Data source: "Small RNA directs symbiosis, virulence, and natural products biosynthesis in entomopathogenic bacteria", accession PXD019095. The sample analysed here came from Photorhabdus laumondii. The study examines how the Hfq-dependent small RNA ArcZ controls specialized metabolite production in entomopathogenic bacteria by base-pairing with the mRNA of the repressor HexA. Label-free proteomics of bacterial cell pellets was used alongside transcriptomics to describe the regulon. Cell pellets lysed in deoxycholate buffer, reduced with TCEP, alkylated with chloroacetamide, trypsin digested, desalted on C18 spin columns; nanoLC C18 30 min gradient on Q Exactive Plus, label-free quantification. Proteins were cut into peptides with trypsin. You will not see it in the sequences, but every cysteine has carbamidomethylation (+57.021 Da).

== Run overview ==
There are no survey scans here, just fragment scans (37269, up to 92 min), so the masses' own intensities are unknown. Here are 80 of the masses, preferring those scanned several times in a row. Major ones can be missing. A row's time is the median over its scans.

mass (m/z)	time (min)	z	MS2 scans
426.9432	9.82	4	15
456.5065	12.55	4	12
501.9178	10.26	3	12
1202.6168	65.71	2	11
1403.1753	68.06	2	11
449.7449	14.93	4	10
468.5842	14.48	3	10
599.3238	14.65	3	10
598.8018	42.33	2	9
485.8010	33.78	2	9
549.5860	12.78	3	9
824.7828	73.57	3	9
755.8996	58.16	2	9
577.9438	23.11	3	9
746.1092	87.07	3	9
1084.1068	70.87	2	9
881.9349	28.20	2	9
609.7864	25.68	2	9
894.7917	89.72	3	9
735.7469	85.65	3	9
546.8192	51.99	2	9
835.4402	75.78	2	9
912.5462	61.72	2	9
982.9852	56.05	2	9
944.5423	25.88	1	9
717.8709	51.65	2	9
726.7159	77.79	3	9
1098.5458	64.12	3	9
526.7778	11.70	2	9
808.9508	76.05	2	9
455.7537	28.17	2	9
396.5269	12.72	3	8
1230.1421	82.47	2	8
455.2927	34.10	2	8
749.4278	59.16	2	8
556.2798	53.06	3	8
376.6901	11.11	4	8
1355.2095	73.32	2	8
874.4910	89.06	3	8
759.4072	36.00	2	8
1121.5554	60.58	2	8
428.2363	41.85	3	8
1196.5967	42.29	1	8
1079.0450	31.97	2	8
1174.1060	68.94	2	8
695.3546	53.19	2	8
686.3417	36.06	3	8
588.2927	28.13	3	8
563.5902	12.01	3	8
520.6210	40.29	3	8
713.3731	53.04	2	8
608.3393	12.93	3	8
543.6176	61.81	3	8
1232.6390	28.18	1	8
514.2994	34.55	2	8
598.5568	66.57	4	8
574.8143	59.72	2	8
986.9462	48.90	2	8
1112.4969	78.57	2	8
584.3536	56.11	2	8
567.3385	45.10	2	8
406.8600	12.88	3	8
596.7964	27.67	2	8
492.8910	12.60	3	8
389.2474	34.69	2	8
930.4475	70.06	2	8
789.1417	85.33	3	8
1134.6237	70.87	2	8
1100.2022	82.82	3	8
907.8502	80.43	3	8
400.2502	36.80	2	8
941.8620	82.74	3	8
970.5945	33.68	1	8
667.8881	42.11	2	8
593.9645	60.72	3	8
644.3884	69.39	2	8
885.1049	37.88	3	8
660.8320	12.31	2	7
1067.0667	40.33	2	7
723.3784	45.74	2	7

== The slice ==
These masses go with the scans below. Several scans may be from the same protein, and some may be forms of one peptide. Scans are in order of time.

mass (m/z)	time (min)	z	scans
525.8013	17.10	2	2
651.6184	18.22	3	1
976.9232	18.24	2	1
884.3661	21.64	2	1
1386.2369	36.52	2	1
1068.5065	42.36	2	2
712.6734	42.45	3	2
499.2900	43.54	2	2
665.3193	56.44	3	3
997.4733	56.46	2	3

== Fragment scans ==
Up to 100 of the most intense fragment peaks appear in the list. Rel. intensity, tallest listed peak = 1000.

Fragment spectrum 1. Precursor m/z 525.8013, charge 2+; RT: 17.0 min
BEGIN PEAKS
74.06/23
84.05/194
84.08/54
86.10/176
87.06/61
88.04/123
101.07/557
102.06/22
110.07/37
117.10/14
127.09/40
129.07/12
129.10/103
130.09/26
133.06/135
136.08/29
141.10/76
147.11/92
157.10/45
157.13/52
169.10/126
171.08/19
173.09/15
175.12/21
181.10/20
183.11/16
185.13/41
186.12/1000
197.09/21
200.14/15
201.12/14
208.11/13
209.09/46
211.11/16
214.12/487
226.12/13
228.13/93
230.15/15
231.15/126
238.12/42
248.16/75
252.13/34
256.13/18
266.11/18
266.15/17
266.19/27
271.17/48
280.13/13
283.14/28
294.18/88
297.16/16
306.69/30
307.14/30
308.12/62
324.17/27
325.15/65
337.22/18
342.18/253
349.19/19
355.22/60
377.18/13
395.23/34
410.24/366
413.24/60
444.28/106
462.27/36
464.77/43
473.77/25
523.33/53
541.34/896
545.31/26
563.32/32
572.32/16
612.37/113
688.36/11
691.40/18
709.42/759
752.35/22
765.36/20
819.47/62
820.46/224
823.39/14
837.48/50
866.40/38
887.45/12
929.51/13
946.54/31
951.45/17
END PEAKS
Proposed sequence: NVQPAPPVTK - 99%
From: Killer protein of pyocin s3 (GPY51_16160, A0A6L9JUP4)
Annotation:
147.11 y1
248.16 y2
444.28 y4
541.34 y5
271.17 y5^2
612.37 y6
306.69 y6^2
709.42 y7
355.22 y7^2
837.48 y8
214.12 b2
342.18 b3
129.10 y1-18
130.09 y1-17
230.15 y2-18
523.33 y5-18
819.47 y8-18
820.46 y8-17
410.24 y8-18^2
197.09 b2-17
324.17 b3-18
325.15 b3-17
87.06 a1
186.12 a2
141.10 PA-28 internal
169.10 PA internal
183.11 VT-18 internal
200.14 VQ-28 internal
201.12 VT internal
226.12 QP internal
228.13 VQ internal
266.15 PAP internal
294.18 PPV internal
297.16 QPA internal
395.23 PPVT internal
462.27 PAPPV internal
563.32 PAPPVT internal
74.06 imm. T
84.05 imm. Q-17
84.08 imm. K-17
101.07 imm. Q

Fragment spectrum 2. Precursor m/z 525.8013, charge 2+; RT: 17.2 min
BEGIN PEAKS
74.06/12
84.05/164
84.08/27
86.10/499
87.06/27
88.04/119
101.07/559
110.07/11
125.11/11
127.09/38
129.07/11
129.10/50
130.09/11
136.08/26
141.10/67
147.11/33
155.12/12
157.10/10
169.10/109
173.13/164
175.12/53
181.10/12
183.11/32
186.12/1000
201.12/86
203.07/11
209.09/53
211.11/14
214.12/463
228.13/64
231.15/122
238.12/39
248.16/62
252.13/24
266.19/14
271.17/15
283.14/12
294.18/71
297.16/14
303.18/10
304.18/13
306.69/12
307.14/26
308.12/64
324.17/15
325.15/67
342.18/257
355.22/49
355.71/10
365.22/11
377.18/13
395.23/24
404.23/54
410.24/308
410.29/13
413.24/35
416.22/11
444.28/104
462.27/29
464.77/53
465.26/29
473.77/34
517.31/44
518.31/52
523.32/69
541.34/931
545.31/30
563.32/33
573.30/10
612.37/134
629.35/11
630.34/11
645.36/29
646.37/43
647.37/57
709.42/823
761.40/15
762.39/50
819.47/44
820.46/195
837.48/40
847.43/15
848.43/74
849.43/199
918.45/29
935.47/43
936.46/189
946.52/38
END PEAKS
The same precursor as scan 1 and at about the same time. The peaks in common include that scan's y4, y5, y5^2, y6, y6^2, y7, y7^2 and y8.
Proposed sequence: NVQPAPPVTK - 99%
From: Killer protein of pyocin s3 (GPY51_16160, A0A6L9JUP4)
Annotation:
147.11 y1
248.16 y2
444.28 y4
541.34 y5
271.17 y5^2
612.37 y6
306.69 y6^2
709.42 y7
355.22 y7^2
837.48 y8
214.12 b2
342.18 b3
129.10 y1-18
130.09 y1-17
523.32 y5-18
819.47 y8-18
820.46 y8-17
410.24 y8-18^2
324.17 b3-18
325.15 b3-17
87.06 a1
186.12 a2
141.10 PA-28 internal
169.10 PA internal
228.13 VQ internal
294.18 PPV internal
297.16 QPA internal
365.22 APPV internal
395.23 PPVT internal
462.27 PAPPV internal
563.32 PAPPVT internal
74.06 imm. T
84.05 imm. Q-17
84.08 imm. K-17
101.07 imm. Q
355.71 y7^2+i
Probably co-isolated: LSSDQLTQR, 2+, precursor 524.28. Ions: y1 175.12, b2 201.12, y2 303.18, y3 404.23, y4 517.31, y5 645.36, y7 847.43

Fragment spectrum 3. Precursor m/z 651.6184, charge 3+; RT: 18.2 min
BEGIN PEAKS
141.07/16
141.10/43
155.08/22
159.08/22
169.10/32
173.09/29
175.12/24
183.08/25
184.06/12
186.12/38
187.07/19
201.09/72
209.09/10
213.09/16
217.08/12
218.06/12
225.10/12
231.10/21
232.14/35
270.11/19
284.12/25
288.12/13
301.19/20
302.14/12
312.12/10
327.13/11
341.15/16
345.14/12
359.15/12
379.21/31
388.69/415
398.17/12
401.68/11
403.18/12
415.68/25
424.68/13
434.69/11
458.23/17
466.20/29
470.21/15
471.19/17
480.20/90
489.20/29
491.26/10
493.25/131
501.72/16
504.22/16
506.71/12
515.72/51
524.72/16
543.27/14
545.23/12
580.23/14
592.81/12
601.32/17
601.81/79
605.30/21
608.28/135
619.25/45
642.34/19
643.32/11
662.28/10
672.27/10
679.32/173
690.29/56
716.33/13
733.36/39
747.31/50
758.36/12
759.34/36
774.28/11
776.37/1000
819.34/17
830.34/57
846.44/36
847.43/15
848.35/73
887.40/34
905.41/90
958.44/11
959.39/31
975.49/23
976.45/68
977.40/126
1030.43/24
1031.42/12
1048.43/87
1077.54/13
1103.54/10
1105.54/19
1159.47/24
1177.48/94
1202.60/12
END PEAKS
Proposed sequence: GKGCTDAGTEAEPADNFGR - 99%
From: Killer protein of pyocin s3 (GPY51_16160, A0A6L9JUP4)
Annotation:
175.12 y1
232.14 y2
379.21 y3
493.25 y4
608.28 y5
679.32 y6
776.37 y7
388.69 y7^2
905.41 y8
976.45 y9
186.12 b2
403.18 b4
504.22 b5
619.25 b6
690.29 b7
747.31 b8
848.35 b9
424.68 b9^2
977.40 b10
489.20 b10^2
1048.43 b11
524.72 b11^2
1177.48 b12
758.36 y7-18
759.34 y7-17
887.40 y8-18
958.44 y9-18
169.10 b2-17
830.34 b9-18
415.68 b9-18^2
959.39 b10-18
480.20 b10-18^2
1030.43 b11-18
1031.42 b11-17
515.72 b11-18^2
1159.47 b12-18
580.23 b12-18^2
141.07 GT-18 internal
159.08 GT internal
173.09 EA-28 internal
183.08 EA-18 internal
187.07 DA internal
201.09 EA internal
213.09 TE-18 internal
217.08 TD internal
218.06 GC internal
231.10 TE internal
270.11 TDA-18 internal
284.12 PAD internal
288.12 TDA internal
302.14 TEA internal
345.14 TDAG internal
359.15 AGTE internal
398.17 PADN internal
545.23 PADNF internal

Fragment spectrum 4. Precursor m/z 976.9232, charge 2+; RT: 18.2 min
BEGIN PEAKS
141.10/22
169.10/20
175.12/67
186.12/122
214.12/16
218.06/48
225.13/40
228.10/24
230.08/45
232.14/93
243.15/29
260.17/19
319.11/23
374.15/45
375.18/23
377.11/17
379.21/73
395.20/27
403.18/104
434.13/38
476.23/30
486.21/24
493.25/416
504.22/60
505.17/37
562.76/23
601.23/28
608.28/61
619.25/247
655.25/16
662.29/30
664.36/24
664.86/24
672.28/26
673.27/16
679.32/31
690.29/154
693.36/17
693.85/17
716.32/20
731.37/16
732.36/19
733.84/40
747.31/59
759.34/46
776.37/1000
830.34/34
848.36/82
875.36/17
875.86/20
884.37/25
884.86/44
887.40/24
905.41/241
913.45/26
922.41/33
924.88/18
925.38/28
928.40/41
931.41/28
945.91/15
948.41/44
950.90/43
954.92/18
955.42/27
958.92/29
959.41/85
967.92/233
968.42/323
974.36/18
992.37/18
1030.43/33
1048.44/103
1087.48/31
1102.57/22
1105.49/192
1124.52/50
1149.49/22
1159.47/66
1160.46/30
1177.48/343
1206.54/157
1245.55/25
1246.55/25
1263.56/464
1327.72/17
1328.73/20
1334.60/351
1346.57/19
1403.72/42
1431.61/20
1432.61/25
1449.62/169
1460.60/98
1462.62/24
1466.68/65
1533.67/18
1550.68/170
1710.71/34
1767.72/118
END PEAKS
The same neutral mass as scan 3, in a different charge state and at about the same time. Recurring here: scan 3's y1, y2, y3, y4, y5, y6, y7 and y8.
Proposed sequence: GKGCTDAGTEAEPADNFGR - 99%
From: Killer protein of pyocin s3 (GPY51_16160, A0A6L9JUP4)
Annotation:
175.12 y1
232.14 y2
379.21 y3
493.25 y4
608.28 y5
679.32 y6
776.37 y7
905.41 y8
1105.49 y10
1206.54 y11
1263.56 y12
1334.60 y13
1449.62 y14
1550.68 y15
1710.71 y16
1767.72 y17
884.37 y17^2
948.41 y18^2
186.12 b2
243.15 b3
403.18 b4
504.22 b5
619.25 b6
690.29 b7
747.31 b8
848.36 b9
1048.44 b11
1177.48 b12
1460.60 b15
476.23 y4-17
662.29 y6-17
759.34 y7-17
887.40 y8-18
1087.48 y10-18
1245.55 y12-18
1431.61 y14-18
875.36 y17-18^2
875.86 y17-17^2
169.10 b2-17
225.13 b3-18
486.21 b5-18
601.23 b6-18
672.28 b7-18
830.34 b9-18
1030.43 b11-18
1159.47 b12-18
1160.46 b12-17
375.18 a4
1149.49 a12
1432.61 a15
967.92 precursor-18^2
968.42 precursor-17^2
218.06 GC internal
230.08 DN internal
319.11 GCT internal
377.11 CTD internal
434.13 GCTD internal
673.27 b7-18+i
884.86 y17^2+i
1246.55 y12-18+i

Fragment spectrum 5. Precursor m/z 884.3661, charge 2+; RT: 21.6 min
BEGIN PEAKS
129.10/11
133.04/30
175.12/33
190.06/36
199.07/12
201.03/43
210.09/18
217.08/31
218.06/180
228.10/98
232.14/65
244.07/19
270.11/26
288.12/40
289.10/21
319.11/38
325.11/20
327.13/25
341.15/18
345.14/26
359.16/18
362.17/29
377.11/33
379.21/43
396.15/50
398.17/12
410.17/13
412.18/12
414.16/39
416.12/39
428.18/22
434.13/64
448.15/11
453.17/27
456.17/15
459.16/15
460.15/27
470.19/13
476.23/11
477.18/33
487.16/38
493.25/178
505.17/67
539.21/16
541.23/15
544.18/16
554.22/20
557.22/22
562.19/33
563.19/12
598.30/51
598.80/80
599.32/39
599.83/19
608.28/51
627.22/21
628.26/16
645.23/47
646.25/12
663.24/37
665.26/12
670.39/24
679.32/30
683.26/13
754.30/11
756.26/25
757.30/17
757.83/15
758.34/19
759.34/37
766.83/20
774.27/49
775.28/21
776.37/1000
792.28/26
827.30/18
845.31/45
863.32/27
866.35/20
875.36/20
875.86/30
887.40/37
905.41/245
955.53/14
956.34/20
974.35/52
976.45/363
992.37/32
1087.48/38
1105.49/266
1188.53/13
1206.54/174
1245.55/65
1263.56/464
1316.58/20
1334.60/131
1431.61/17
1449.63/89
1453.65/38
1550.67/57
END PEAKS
Against scan 4, the neutral mass is about 185.11 Da lighter. Shared peaks include that scan's y7, y8, y10, y11, y12, y13, y14 and y15. Shifted by that mass: scan 4's b4 to 218.06 (b2 here), b5 to 319.11 (b3 here), b6 to 434.13 (b4 here), b7 to 505.17 (b5 here), b8 to 562.19 (b6 here).
Proposed sequence: GCTDAGTEAEPADNFGR - 99%
From: Killer protein of pyocin s3 (GPY51_16160, A0A6L9JUP4)
Annotation:
175.12 y1
232.14 y2
379.21 y3
493.25 y4
608.28 y5
679.32 y6
776.37 y7
905.41 y8
976.45 y9
1105.49 y10
1206.54 y11
1263.56 y12
1334.60 y13
1449.63 y14
1550.67 y15
218.06 b2
319.11 b3
434.13 b4
505.17 b5
562.19 b6
663.24 b7
792.28 b8
863.32 b9
992.37 b10
476.23 y4-17
759.34 y7-17
887.40 y8-18
1087.48 y10-18
1188.53 y11-18
1245.55 y12-18
1316.58 y13-18
1431.61 y14-18
766.83 y15-18^2
416.12 b4-18
487.16 b5-18
544.18 b6-18
645.23 b7-18
774.27 b8-18
845.31 b9-18
974.35 b10-18
190.06 a2
477.18 a5
875.36 precursor-18^2
875.86 precursor-17^2
199.07 TD-18 internal
217.08 TD internal
270.11 TDA-18 internal
288.12 TDA internal
345.14 TDAG internal
359.16 AGTE internal
377.11 CTD internal
398.17 PADN internal
448.15 CTDA internal
133.04 imm. C(cam)
563.19 b6+i
775.28 b8-18+i

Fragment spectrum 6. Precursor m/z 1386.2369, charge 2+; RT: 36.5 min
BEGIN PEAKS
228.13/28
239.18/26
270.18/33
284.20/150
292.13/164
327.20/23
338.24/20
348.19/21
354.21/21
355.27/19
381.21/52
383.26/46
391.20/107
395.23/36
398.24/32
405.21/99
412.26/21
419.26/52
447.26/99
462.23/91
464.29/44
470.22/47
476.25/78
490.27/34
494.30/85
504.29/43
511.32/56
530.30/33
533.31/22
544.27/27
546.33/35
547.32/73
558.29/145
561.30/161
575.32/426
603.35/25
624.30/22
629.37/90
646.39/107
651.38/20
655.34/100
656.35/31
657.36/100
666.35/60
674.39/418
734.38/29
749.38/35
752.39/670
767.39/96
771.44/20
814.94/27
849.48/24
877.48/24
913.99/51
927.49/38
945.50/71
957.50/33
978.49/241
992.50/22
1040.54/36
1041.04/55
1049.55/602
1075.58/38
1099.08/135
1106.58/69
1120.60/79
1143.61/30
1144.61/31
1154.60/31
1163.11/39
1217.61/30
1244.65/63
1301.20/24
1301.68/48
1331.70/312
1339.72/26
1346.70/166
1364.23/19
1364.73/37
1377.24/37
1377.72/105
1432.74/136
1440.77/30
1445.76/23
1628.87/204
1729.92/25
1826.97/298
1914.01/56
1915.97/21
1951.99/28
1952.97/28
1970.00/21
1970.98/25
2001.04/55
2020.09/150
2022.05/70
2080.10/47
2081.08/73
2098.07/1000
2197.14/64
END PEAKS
Proposed sequence: VAIYQVPSSPTPVTPQKPEPPPQGEK - 99%
From: Killer protein of pyocin s3 (GPY51_16160, A0A6L9JUP4)
Annotation:
558.29 y5
655.34 y6
752.39 y7
978.49 y9
1106.58 y10
1331.70 y12
1432.74 y13
1628.87 y15
814.94 y15^2
1729.92 y16
1826.97 y17
913.99 y17^2
1914.01 y18
957.50 y18^2
2001.04 y19
2098.07 y20
1049.55 y20^2
2197.14 y21
1099.08 y21^2
1163.11 y22^2
1244.65 y23^2
284.20 b3
447.26 b4
575.32 b5
674.39 b6
771.44 b7
945.50 b9
1143.61 b11
1339.72 b13
1440.77 b14
2020.09 b19
734.38 y7-18
1217.61 y11-17
992.50 y19-17^2
1040.54 y20-18^2
1041.04 y20-17^2
1154.60 y22-17^2
657.36 b6-17
927.49 b9-18
419.26 a4
547.32 a5
646.39 a6
1377.24 precursor-18^2
1377.72 precursor-17^2
228.13 QV internal
292.13 YQ internal
348.19 AIY internal
354.21 PQK internal
391.20 YQV internal
395.23 PTPV internal
405.21 IYQ internal
470.22 PSSPT internal
476.25 AIYQ internal
504.29 IYQV internal
651.38 PVTPQK internal
656.35 y6+i
1144.61 b11+i

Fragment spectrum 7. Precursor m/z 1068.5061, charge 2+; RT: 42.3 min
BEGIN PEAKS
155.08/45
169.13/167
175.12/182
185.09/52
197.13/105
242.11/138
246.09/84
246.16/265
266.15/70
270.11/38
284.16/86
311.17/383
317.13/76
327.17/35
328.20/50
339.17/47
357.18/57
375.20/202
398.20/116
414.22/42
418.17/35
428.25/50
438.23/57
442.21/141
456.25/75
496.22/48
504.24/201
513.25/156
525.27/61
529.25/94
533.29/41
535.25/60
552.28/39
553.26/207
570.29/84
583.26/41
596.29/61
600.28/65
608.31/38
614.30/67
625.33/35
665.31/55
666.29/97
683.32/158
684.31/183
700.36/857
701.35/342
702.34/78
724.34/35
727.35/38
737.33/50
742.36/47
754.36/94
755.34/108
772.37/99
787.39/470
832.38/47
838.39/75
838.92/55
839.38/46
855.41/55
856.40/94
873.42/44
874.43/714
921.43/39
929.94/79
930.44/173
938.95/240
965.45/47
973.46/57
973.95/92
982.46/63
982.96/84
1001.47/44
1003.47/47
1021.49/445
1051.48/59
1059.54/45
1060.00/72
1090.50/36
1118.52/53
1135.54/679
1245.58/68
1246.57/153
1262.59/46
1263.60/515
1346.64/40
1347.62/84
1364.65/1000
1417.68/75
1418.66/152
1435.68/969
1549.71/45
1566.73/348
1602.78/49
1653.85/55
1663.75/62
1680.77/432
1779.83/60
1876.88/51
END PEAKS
Proposed sequence: ATSPVNMATQNFSSPVEEAR - 99%
From: Killer protein of pyocin s3 (GPY51_16160, A0A6L9JUP4)
Annotation:
175.12 y1
246.16 y2
375.20 y3
504.24 y4
700.36 y6
787.39 y7
874.43 y8
1021.49 y9
1135.54 y10
1263.60 y11
1364.65 y12
1435.68 y13
1566.73 y14
1680.77 y15
1779.83 y16
1876.88 y17
938.95 y17^2
982.46 y18^2
357.18 b4
456.25 b5
570.29 b6
772.37 b8
873.42 b9
1001.47 b10
1262.59 b12
1118.52 y10-17
1246.57 y11-17
1346.64 y12-18
1347.62 y12-17
1417.68 y13-18
1549.71 y14-17
1663.75 y15-17
832.38 y15-17^2
929.94 y17-18^2
930.44 y17-17^2
973.46 y18-18^2
973.95 y18-17^2
155.08 b2-18
242.11 b3-18
339.17 b4-18
438.23 b5-18
552.28 b6-18
553.26 b6-17
683.32 b7-18
684.31 b7-17
754.36 b8-18
755.34 b8-17
855.41 b9-18
428.25 a5
1060.00 precursor-17^2
169.13 PV-28 internal
185.09 SP internal
197.13 PV internal
246.09 NM internal
266.15 SPV-18 internal
284.16 SPV internal
311.17 PVN internal
317.13 NMA internal
398.20 SPVN internal
418.17 NMAT internal
442.21 PVNM internal
513.25 PVNMA internal
614.30 PVNMAT internal
701.35 y6+i
982.96 y18^2+i

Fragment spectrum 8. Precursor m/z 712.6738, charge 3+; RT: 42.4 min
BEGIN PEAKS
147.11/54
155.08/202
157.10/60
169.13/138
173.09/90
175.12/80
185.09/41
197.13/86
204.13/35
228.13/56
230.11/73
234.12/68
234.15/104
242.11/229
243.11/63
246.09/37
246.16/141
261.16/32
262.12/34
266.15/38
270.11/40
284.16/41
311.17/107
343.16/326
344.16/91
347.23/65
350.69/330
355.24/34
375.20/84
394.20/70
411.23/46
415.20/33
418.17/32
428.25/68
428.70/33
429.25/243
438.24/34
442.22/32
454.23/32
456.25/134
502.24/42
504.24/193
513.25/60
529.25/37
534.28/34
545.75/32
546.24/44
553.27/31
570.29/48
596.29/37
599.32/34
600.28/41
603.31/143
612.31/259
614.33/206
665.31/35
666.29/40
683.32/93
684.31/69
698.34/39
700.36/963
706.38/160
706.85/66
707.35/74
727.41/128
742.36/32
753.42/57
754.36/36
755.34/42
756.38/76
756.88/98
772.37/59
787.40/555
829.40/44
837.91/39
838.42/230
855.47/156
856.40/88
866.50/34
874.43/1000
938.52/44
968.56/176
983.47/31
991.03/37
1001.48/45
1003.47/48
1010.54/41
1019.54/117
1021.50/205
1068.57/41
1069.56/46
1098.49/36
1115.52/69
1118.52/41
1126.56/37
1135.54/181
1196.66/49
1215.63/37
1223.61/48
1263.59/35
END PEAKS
The same neutral mass as scan 7, in a different charge state and at about the same time. Shared peaks include scan 7's y3, y4, y6, y7, y8, y9, y10 and y11.
Proposed sequence: ATSPVNMATQNFSSPVEEAR - 99%
From: Killer protein of pyocin s3 (GPY51_16160, A0A6L9JUP4)
Annotation:
175.12 y1
246.16 y2
375.20 y3
504.24 y4
603.31 y5
700.36 y6
350.69 y6^2
787.40 y7
394.20 y7^2
874.43 y8
1021.50 y9
1135.54 y10
1263.59 y11
173.09 b2
456.25 b5
570.29 b6
772.37 b8
1001.48 b10
1115.52 b11
1118.52 y10-17
155.08 b2-18
242.11 b3-18
438.24 b5-18
553.27 b6-17
683.32 b7-18
754.36 b8-18
755.34 b8-17
983.47 b10-18
1098.49 b11-17
428.25 a5
157.10 SP-28 internal
169.13 PV-28 internal
185.09 SP internal
197.13 PV internal
230.11 TQ internal
234.12 NF-28 internal
243.11 QN internal
246.09 NM internal
262.12 NF internal
266.15 SPV-18 internal
284.16 SPV internal
311.17 PVN internal
344.16 TQN internal
415.20 ATQN internal
418.17 NMAT internal
442.22 PVNM internal
513.25 PVNMA internal

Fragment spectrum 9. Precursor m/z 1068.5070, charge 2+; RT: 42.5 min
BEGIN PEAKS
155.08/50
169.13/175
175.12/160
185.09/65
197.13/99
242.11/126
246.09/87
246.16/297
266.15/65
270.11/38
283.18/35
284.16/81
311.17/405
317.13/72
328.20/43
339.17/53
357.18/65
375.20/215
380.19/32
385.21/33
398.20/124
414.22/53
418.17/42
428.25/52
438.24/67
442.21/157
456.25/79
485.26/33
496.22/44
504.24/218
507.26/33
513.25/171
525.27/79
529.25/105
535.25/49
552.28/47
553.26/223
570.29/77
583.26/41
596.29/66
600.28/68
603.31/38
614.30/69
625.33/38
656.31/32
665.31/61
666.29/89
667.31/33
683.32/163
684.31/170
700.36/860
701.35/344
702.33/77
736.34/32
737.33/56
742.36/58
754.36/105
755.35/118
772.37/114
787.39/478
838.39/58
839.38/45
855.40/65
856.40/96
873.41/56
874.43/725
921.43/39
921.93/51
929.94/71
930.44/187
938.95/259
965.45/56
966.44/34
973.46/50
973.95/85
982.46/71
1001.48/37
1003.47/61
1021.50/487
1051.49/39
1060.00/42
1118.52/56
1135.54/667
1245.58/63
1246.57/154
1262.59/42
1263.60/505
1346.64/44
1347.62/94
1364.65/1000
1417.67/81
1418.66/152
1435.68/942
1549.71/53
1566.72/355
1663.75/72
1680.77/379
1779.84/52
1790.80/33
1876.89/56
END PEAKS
Same neutral mass as scan 8, at another charge and at about the same time. Shared peaks include that scan's y4, y5, y6, y7, y8, y9, y10 and y11.
Proposed sequence: ATSPVNMATQNFSSPVEEAR - 99%
From: Killer protein of pyocin s3 (GPY51_16160, A0A6L9JUP4)
Annotation:
175.12 y1
246.16 y2
375.20 y3
504.24 y4
603.31 y5
700.36 y6
787.39 y7
874.43 y8
1021.50 y9
1135.54 y10
1263.60 y11
1364.65 y12
1435.68 y13
1566.72 y14
1680.77 y15
1779.84 y16
1876.89 y17
938.95 y17^2
982.46 y18^2
357.18 b4
456.25 b5
570.29 b6
772.37 b8
873.41 b9
1001.48 b10
1262.59 b12
1118.52 y10-17
1246.57 y11-17
1346.64 y12-18
1347.62 y12-17
1417.67 y13-18
1663.75 y15-17
929.94 y17-18^2
930.44 y17-17^2
973.46 y18-18^2
973.95 y18-17^2
155.08 b2-18
242.11 b3-18
339.17 b4-18
438.24 b5-18
552.28 b6-18
553.26 b6-17
683.32 b7-18
684.31 b7-17
754.36 b8-18
755.35 b8-17
855.40 b9-18
428.25 a5
1060.00 precursor-17^2
169.13 PV-28 internal
185.09 SP internal
197.13 PV internal
246.09 NM internal
266.15 SPV-18 internal
284.16 SPV internal
311.17 PVN internal
317.13 NMA internal
385.21 TSPV internal
398.20 SPVN internal
418.17 NMAT internal
442.21 PVNM internal
513.25 PVNMA internal
614.30 PVNMAT internal

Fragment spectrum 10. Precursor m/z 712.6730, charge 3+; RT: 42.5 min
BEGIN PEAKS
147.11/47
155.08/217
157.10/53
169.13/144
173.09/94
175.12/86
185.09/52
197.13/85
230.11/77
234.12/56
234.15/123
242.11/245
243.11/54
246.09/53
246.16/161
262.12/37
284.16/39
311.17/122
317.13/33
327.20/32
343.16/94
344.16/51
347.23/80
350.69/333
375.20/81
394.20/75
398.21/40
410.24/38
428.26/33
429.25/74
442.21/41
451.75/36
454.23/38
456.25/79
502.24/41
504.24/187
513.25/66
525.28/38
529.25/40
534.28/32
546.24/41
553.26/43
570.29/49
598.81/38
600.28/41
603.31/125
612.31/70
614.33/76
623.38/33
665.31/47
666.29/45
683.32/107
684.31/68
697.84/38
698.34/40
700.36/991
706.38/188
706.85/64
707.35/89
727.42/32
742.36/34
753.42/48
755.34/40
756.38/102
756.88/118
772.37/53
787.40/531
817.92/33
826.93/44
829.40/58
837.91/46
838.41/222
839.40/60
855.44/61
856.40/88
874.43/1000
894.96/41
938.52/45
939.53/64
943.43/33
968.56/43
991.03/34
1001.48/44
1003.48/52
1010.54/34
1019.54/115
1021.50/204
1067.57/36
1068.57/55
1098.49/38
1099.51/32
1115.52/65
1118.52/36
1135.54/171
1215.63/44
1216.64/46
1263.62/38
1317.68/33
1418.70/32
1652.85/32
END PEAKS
The same neutral mass as scan 7, at another charge and at about the same time. Shared peaks include that scan's y2, y3, y4, y6, y7, y8, y9 and y10.
Proposed sequence: ATSPVNMATQNFSSPVEEAR - 99%
From: Killer protein of pyocin s3 (GPY51_16160, A0A6L9JUP4)
Annotation:
175.12 y1
246.16 y2
375.20 y3
504.24 y4
603.31 y5
700.36 y6
350.69 y6^2
787.40 y7
394.20 y7^2
874.43 y8
1021.50 y9
1135.54 y10
173.09 b2
456.25 b5
570.29 b6
772.37 b8
1001.48 b10
1115.52 b11
1003.48 y9-18
1118.52 y10-17
155.08 b2-18
242.11 b3-18
553.26 b6-17
683.32 b7-18
755.34 b8-17
1098.49 b11-17
428.26 a5
157.10 SP-28 internal
169.13 PV-28 internal
185.09 SP internal
197.13 PV internal
230.11 TQ internal
234.12 NF-28 internal
243.11 QN internal
246.09 NM internal
262.12 NF internal
284.16 SPV internal
311.17 PVN internal
317.13 NMA internal
344.16 TQN internal
398.21 SPVN internal
442.21 PVNM internal
513.25 PVNMA internal

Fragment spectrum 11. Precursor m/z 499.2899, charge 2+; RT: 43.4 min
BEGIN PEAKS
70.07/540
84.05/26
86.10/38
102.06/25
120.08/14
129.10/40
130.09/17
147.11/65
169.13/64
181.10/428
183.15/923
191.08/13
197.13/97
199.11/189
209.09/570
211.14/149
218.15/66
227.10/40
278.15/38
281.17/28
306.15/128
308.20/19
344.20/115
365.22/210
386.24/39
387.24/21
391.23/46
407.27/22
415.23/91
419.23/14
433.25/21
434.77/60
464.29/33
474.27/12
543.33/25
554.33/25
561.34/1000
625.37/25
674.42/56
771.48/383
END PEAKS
Proposed sequence: EPPIPVFAK - 99%
From: Killer protein of pyocin s3 (GPY51_16160, A0A6L9JUP4)
Annotation:
147.11 y1
218.15 y2
365.22 y3
464.29 y4
561.34 y5
281.17 y5^2
674.42 y6
771.48 y7
386.24 y7^2
434.77 y8^2
227.10 b2
129.10 y1-18
130.09 y1-17
209.09 b2-18
306.15 b3-18
419.23 b4-18
102.06 a1
199.11 a2
169.13 PV-28 internal
183.15 PI-28 internal
197.13 PV internal
211.14 PI internal
308.20 PPI internal
344.20 PVF internal
407.27 PIPV internal
415.23 PVFA internal
554.33 PIPVF internal
625.37 PIPVFA internal
70.07 imm. P
84.05 imm. E-18
86.10 imm. L/I
120.08 imm. F

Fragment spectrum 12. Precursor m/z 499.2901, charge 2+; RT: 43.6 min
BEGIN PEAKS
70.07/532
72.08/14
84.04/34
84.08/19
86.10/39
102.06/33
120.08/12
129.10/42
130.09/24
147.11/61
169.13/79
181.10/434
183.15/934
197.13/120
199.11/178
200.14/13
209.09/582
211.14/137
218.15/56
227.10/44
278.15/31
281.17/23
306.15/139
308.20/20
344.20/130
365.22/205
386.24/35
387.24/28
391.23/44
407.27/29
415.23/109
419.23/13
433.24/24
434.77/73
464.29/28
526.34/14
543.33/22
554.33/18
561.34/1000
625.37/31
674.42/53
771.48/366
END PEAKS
Same precursor as scan 11 and at about the same time. Recurring here: that scan's y3, y4, y5, y5^2, y6, y7, y7^2 and y8^2.
Proposed sequence: EPPIPVFAK - 99%
From: Killer protein of pyocin s3 (GPY51_16160, A0A6L9JUP4)
Annotation:
147.11 y1
218.15 y2
365.22 y3
464.29 y4
561.34 y5
281.17 y5^2
674.42 y6
771.48 y7
386.24 y7^2
434.77 y8^2
227.10 b2
129.10 y1-18
130.09 y1-17
200.14 y2-18
209.09 b2-18
306.15 b3-18
419.23 b4-18
102.06 a1
199.11 a2
169.13 PV-28 internal
183.15 PI-28 internal
197.13 PV internal
211.14 PI internal
308.20 PPI internal
344.20 PVF internal
407.27 PIPV internal
415.23 PVFA internal
554.33 PIPVF internal
625.37 PIPVFA internal
70.07 imm. P
72.08 imm. V
84.04 imm. E-18
84.08 imm. K-17
86.10 imm. L/I
120.08 imm. F

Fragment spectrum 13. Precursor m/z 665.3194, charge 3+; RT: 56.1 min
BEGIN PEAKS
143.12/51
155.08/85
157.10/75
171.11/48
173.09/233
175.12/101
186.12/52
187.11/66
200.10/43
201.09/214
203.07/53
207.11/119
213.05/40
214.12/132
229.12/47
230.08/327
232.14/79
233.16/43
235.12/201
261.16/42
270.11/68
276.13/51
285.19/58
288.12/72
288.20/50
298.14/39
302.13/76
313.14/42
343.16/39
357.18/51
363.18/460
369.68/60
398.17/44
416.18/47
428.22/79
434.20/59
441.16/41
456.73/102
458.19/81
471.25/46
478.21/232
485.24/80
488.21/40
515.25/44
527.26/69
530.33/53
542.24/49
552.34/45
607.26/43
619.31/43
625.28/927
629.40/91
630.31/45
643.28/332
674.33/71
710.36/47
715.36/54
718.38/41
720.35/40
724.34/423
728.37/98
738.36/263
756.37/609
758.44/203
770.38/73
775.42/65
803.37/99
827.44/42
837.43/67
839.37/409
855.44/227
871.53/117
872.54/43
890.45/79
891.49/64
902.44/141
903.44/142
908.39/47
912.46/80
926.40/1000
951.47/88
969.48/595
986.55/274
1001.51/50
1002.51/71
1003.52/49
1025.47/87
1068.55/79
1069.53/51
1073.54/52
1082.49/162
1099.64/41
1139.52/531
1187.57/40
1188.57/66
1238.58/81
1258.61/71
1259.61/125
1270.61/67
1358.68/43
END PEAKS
Proposed sequence: HPGSYTIVGGVSDVFDMGR - 99%
From: Killer protein of pyocin s3 (GPY51_16160, A0A6L9JUP4)
Annotation:
175.12 y1
232.14 y2
363.18 y3
478.21 y4
625.28 y5
313.14 y5^2
724.34 y6
839.37 y7
926.40 y8
1025.47 y9
1082.49 y10
1139.52 y11
1238.58 y12
235.12 b2
542.24 b5
643.28 b6
756.37 b7
855.44 b8
428.22 b8^2
912.46 b9
456.73 b9^2
969.48 b10
485.24 b10^2
1068.55 b11
1270.61 b13
607.26 y5-18
908.39 y8-18
738.36 b7-18
369.68 b7-18^2
837.43 b8-18
951.47 b10-18
728.37 a7
827.44 a8
155.08 PG internal
157.10 VG internal
187.11 VS internal
203.07 SD internal
214.12 VGG internal
302.13 VSD internal
619.31 PGSYTI internal
Probably co-isolated: LSHEITPLVLDGEDLTLK, 3+, precursor 665.03. Ions: y7 775.42, y8 890.45, b8 891.49, y9 1003.52

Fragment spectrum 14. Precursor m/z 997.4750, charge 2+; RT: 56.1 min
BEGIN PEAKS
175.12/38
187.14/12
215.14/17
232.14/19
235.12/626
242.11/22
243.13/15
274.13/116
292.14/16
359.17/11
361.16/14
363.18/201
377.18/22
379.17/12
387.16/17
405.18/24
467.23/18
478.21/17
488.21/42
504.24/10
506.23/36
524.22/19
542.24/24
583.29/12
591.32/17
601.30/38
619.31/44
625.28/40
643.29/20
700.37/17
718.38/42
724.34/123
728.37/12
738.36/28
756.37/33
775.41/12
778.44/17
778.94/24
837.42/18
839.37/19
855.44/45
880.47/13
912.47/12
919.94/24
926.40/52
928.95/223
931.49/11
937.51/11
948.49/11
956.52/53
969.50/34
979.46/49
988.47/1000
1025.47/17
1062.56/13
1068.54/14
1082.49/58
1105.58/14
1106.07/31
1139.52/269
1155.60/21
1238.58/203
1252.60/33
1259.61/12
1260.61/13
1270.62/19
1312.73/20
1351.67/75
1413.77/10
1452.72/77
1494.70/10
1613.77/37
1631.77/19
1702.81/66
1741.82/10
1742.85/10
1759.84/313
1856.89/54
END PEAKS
Same neutral mass as scan 13, in a different charge state and at about the same time. The peaks in common include scan 13's y5, y6, y7, y8, y9, y10, y11 and y12.
Proposed sequence: HPGSYTIVGGVSDVFDMGR - 99%
From: Killer protein of pyocin s3 (GPY51_16160, A0A6L9JUP4)
Annotation:
175.12 y1
232.14 y2
363.18 y3
478.21 y4
625.28 y5
724.34 y6
839.37 y7
926.40 y8
1025.47 y9
1082.49 y10
1139.52 y11
1238.58 y12
1351.67 y13
1452.72 y14
1702.81 y16
1759.84 y17
1856.89 y18
928.95 y18^2
235.12 b2
292.14 b3
379.17 b4
542.24 b5
643.29 b6
756.37 b7
855.44 b8
1068.54 b11
1270.62 b13
1631.77 b16
1741.82 y17-18
919.94 y18-18^2
274.13 b3-18
361.16 b4-18
524.22 b5-18
738.36 b7-18
1252.60 b13-18
1613.77 b16-18
728.37 a7
988.47 precursor-18^2
187.14 TI-28 internal
215.14 TI internal
242.11 PGS internal
405.18 PGSY internal
506.23 PGSYT internal
619.31 PGSYTI internal
1742.85 y17-18+i

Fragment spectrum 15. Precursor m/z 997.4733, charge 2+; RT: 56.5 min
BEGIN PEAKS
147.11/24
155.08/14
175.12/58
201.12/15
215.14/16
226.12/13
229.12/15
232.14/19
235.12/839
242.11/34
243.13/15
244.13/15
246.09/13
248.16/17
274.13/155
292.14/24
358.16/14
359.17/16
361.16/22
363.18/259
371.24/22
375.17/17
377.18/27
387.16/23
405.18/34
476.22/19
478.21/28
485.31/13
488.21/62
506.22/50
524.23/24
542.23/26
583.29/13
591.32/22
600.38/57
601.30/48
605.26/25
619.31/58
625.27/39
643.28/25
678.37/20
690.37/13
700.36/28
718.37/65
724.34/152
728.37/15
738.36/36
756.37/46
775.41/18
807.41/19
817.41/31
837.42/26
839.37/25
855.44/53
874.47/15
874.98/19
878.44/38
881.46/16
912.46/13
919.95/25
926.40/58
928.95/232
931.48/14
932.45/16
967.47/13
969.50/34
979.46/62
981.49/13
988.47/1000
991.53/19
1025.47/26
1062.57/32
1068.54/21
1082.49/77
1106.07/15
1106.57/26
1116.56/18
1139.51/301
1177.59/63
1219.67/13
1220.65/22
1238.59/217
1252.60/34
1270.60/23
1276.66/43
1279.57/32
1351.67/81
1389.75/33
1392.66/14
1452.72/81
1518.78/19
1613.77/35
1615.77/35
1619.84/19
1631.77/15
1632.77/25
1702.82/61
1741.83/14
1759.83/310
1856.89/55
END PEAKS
The same precursor as scan 14 and at about the same time. Shared peaks include that scan's y11, y12, y13, y14, y16, y17, y18 and y18^2.
Proposed sequence: HPGSYTIVGGVSDVFDMGR - 99%
From: Killer protein of pyocin s3 (GPY51_16160, A0A6L9JUP4)
Annotation:
175.12 y1
232.14 y2
363.18 y3
478.21 y4
625.27 y5
724.34 y6
839.37 y7
926.40 y8
1025.47 y9
1082.49 y10
1139.51 y11
1238.59 y12
1351.67 y13
1452.72 y14
1615.77 y15
1702.82 y16
1759.83 y17
1856.89 y18
928.95 y18^2
235.12 b2
292.14 b3
542.23 b5
643.28 b6
756.37 b7
855.44 b8
912.46 b9
1068.54 b11
1270.60 b13
1631.77 b16
1741.83 y17-18
919.95 y18-18^2
274.13 b3-18
361.16 b4-18
524.23 b5-18
738.36 b7-18
837.42 b8-18
1252.60 b13-18
1613.77 b16-18
728.37 a7
988.47 precursor-18^2
155.08 PG internal
215.14 TI internal
226.12 GVS-18 internal
242.11 PGS internal
244.13 GVS internal
405.18 PGSY internal
506.22 PGSYT internal
619.31 PGSYTI internal
1632.77 b16+i

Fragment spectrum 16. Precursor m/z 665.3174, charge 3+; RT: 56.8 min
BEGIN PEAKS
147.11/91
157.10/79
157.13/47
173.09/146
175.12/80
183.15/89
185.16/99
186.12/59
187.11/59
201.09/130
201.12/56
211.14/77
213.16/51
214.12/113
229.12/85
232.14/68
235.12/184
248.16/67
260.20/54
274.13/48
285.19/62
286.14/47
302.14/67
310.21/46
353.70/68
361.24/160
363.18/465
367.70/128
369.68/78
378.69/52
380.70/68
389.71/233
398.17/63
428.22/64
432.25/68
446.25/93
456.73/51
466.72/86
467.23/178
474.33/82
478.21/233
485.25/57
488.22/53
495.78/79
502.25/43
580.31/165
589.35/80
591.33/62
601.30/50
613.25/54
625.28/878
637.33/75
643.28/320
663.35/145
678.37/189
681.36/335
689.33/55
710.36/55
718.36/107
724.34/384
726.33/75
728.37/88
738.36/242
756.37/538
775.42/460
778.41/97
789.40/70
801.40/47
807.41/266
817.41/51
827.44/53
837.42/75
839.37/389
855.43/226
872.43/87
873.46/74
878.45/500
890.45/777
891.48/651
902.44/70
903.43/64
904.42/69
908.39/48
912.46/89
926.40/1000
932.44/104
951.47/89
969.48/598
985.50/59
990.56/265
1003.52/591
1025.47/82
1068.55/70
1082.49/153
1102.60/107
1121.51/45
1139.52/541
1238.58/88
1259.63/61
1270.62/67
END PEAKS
The same neutral mass as scan 15, in a different charge state and at about the same time. Shared peaks include scan 15's y5, y6, y7, y8, y9, y10, y11 and y12.
Proposed sequence: HPGSYTIVGGVSDVFDMGR - 99%
From: Killer protein of pyocin s3 (GPY51_16160, A0A6L9JUP4)
Annotation:
175.12 y1
232.14 y2
363.18 y3
478.21 y4
625.28 y5
724.34 y6
839.37 y7
926.40 y8
1025.47 y9
1082.49 y10
1139.52 y11
1238.58 y12
235.12 b2
643.28 b6
756.37 b7
378.69 b7^2
855.43 b8
428.22 b8^2
912.46 b9
456.73 b9^2
969.48 b10
485.25 b10^2
1068.55 b11
1270.62 b13
908.39 y8-18
1121.51 y11-18
274.13 b3-18
738.36 b7-18
369.68 b7-18^2
837.42 b8-18
951.47 b10-18
728.37 a7
827.44 a8
157.10 VG internal
185.16 IV-28 internal
187.11 VS internal
213.16 IV internal
214.12 VGG internal
302.14 VSD internal
Probably co-isolated: LSHEITPLVLDGEDLTLK, 3+, precursor 665.03. Ions: y1 147.11, b2 201.12, y2 260.20, y3 361.24, b4 467.23, y4 474.33, b5 580.31, y5 589.35, b6 681.36, y7 775.42, b7 778.41, y8 890.45, b8 891.48, b9 990.56, y9 1003.52, y10 1102.60

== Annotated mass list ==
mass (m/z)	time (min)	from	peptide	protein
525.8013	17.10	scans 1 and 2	NVQPAPPVTK	Killer protein of pyocin s3 (A0A6L9JUP4)
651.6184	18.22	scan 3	GKGCTDAGTEAEPADNFGR	Killer protein of pyocin s3 (A0A6L9JUP4)
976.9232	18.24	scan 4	GKGCTDAGTEAEPADNFGR	Killer protein of pyocin s3 (A0A6L9JUP4)
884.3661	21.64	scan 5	GCTDAGTEAEPADNFGR	Killer protein of pyocin s3 (A0A6L9JUP4)
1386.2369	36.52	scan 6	VAIYQVPSSPTPVTPQKPEPPPQGEK	Killer protein of pyocin s3 (A0A6L9JUP4)
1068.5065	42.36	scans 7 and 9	ATSPVNMATQNFSSPVEEAR	Killer protein of pyocin s3 (A0A6L9JUP4)
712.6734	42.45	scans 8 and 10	ATSPVNMATQNFSSPVEEAR	Killer protein of pyocin s3 (A0A6L9JUP4)
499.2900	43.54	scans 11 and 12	EPPIPVFAK	Killer protein of pyocin s3 (A0A6L9JUP4)
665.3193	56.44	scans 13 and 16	HPGSYTIVGGVSDVFDMGR	Killer protein of pyocin s3 (A0A6L9JUP4)
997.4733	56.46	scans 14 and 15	HPGSYTIVGGVSDVFDMGR	Killer protein of pyocin s3 (A0A6L9JUP4)

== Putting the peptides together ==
- Scans 1, 2, 3, 4, 5, 6, 7, 8, 9, 10, 11, 12, 13, 14, 15 and 16: 7 peptides of Killer protein of pyocin s3 (GPY51_16160, A0A6L9JUP4). These scans cover residues 45-63, 99-137 and 142-186 of its 557 residues.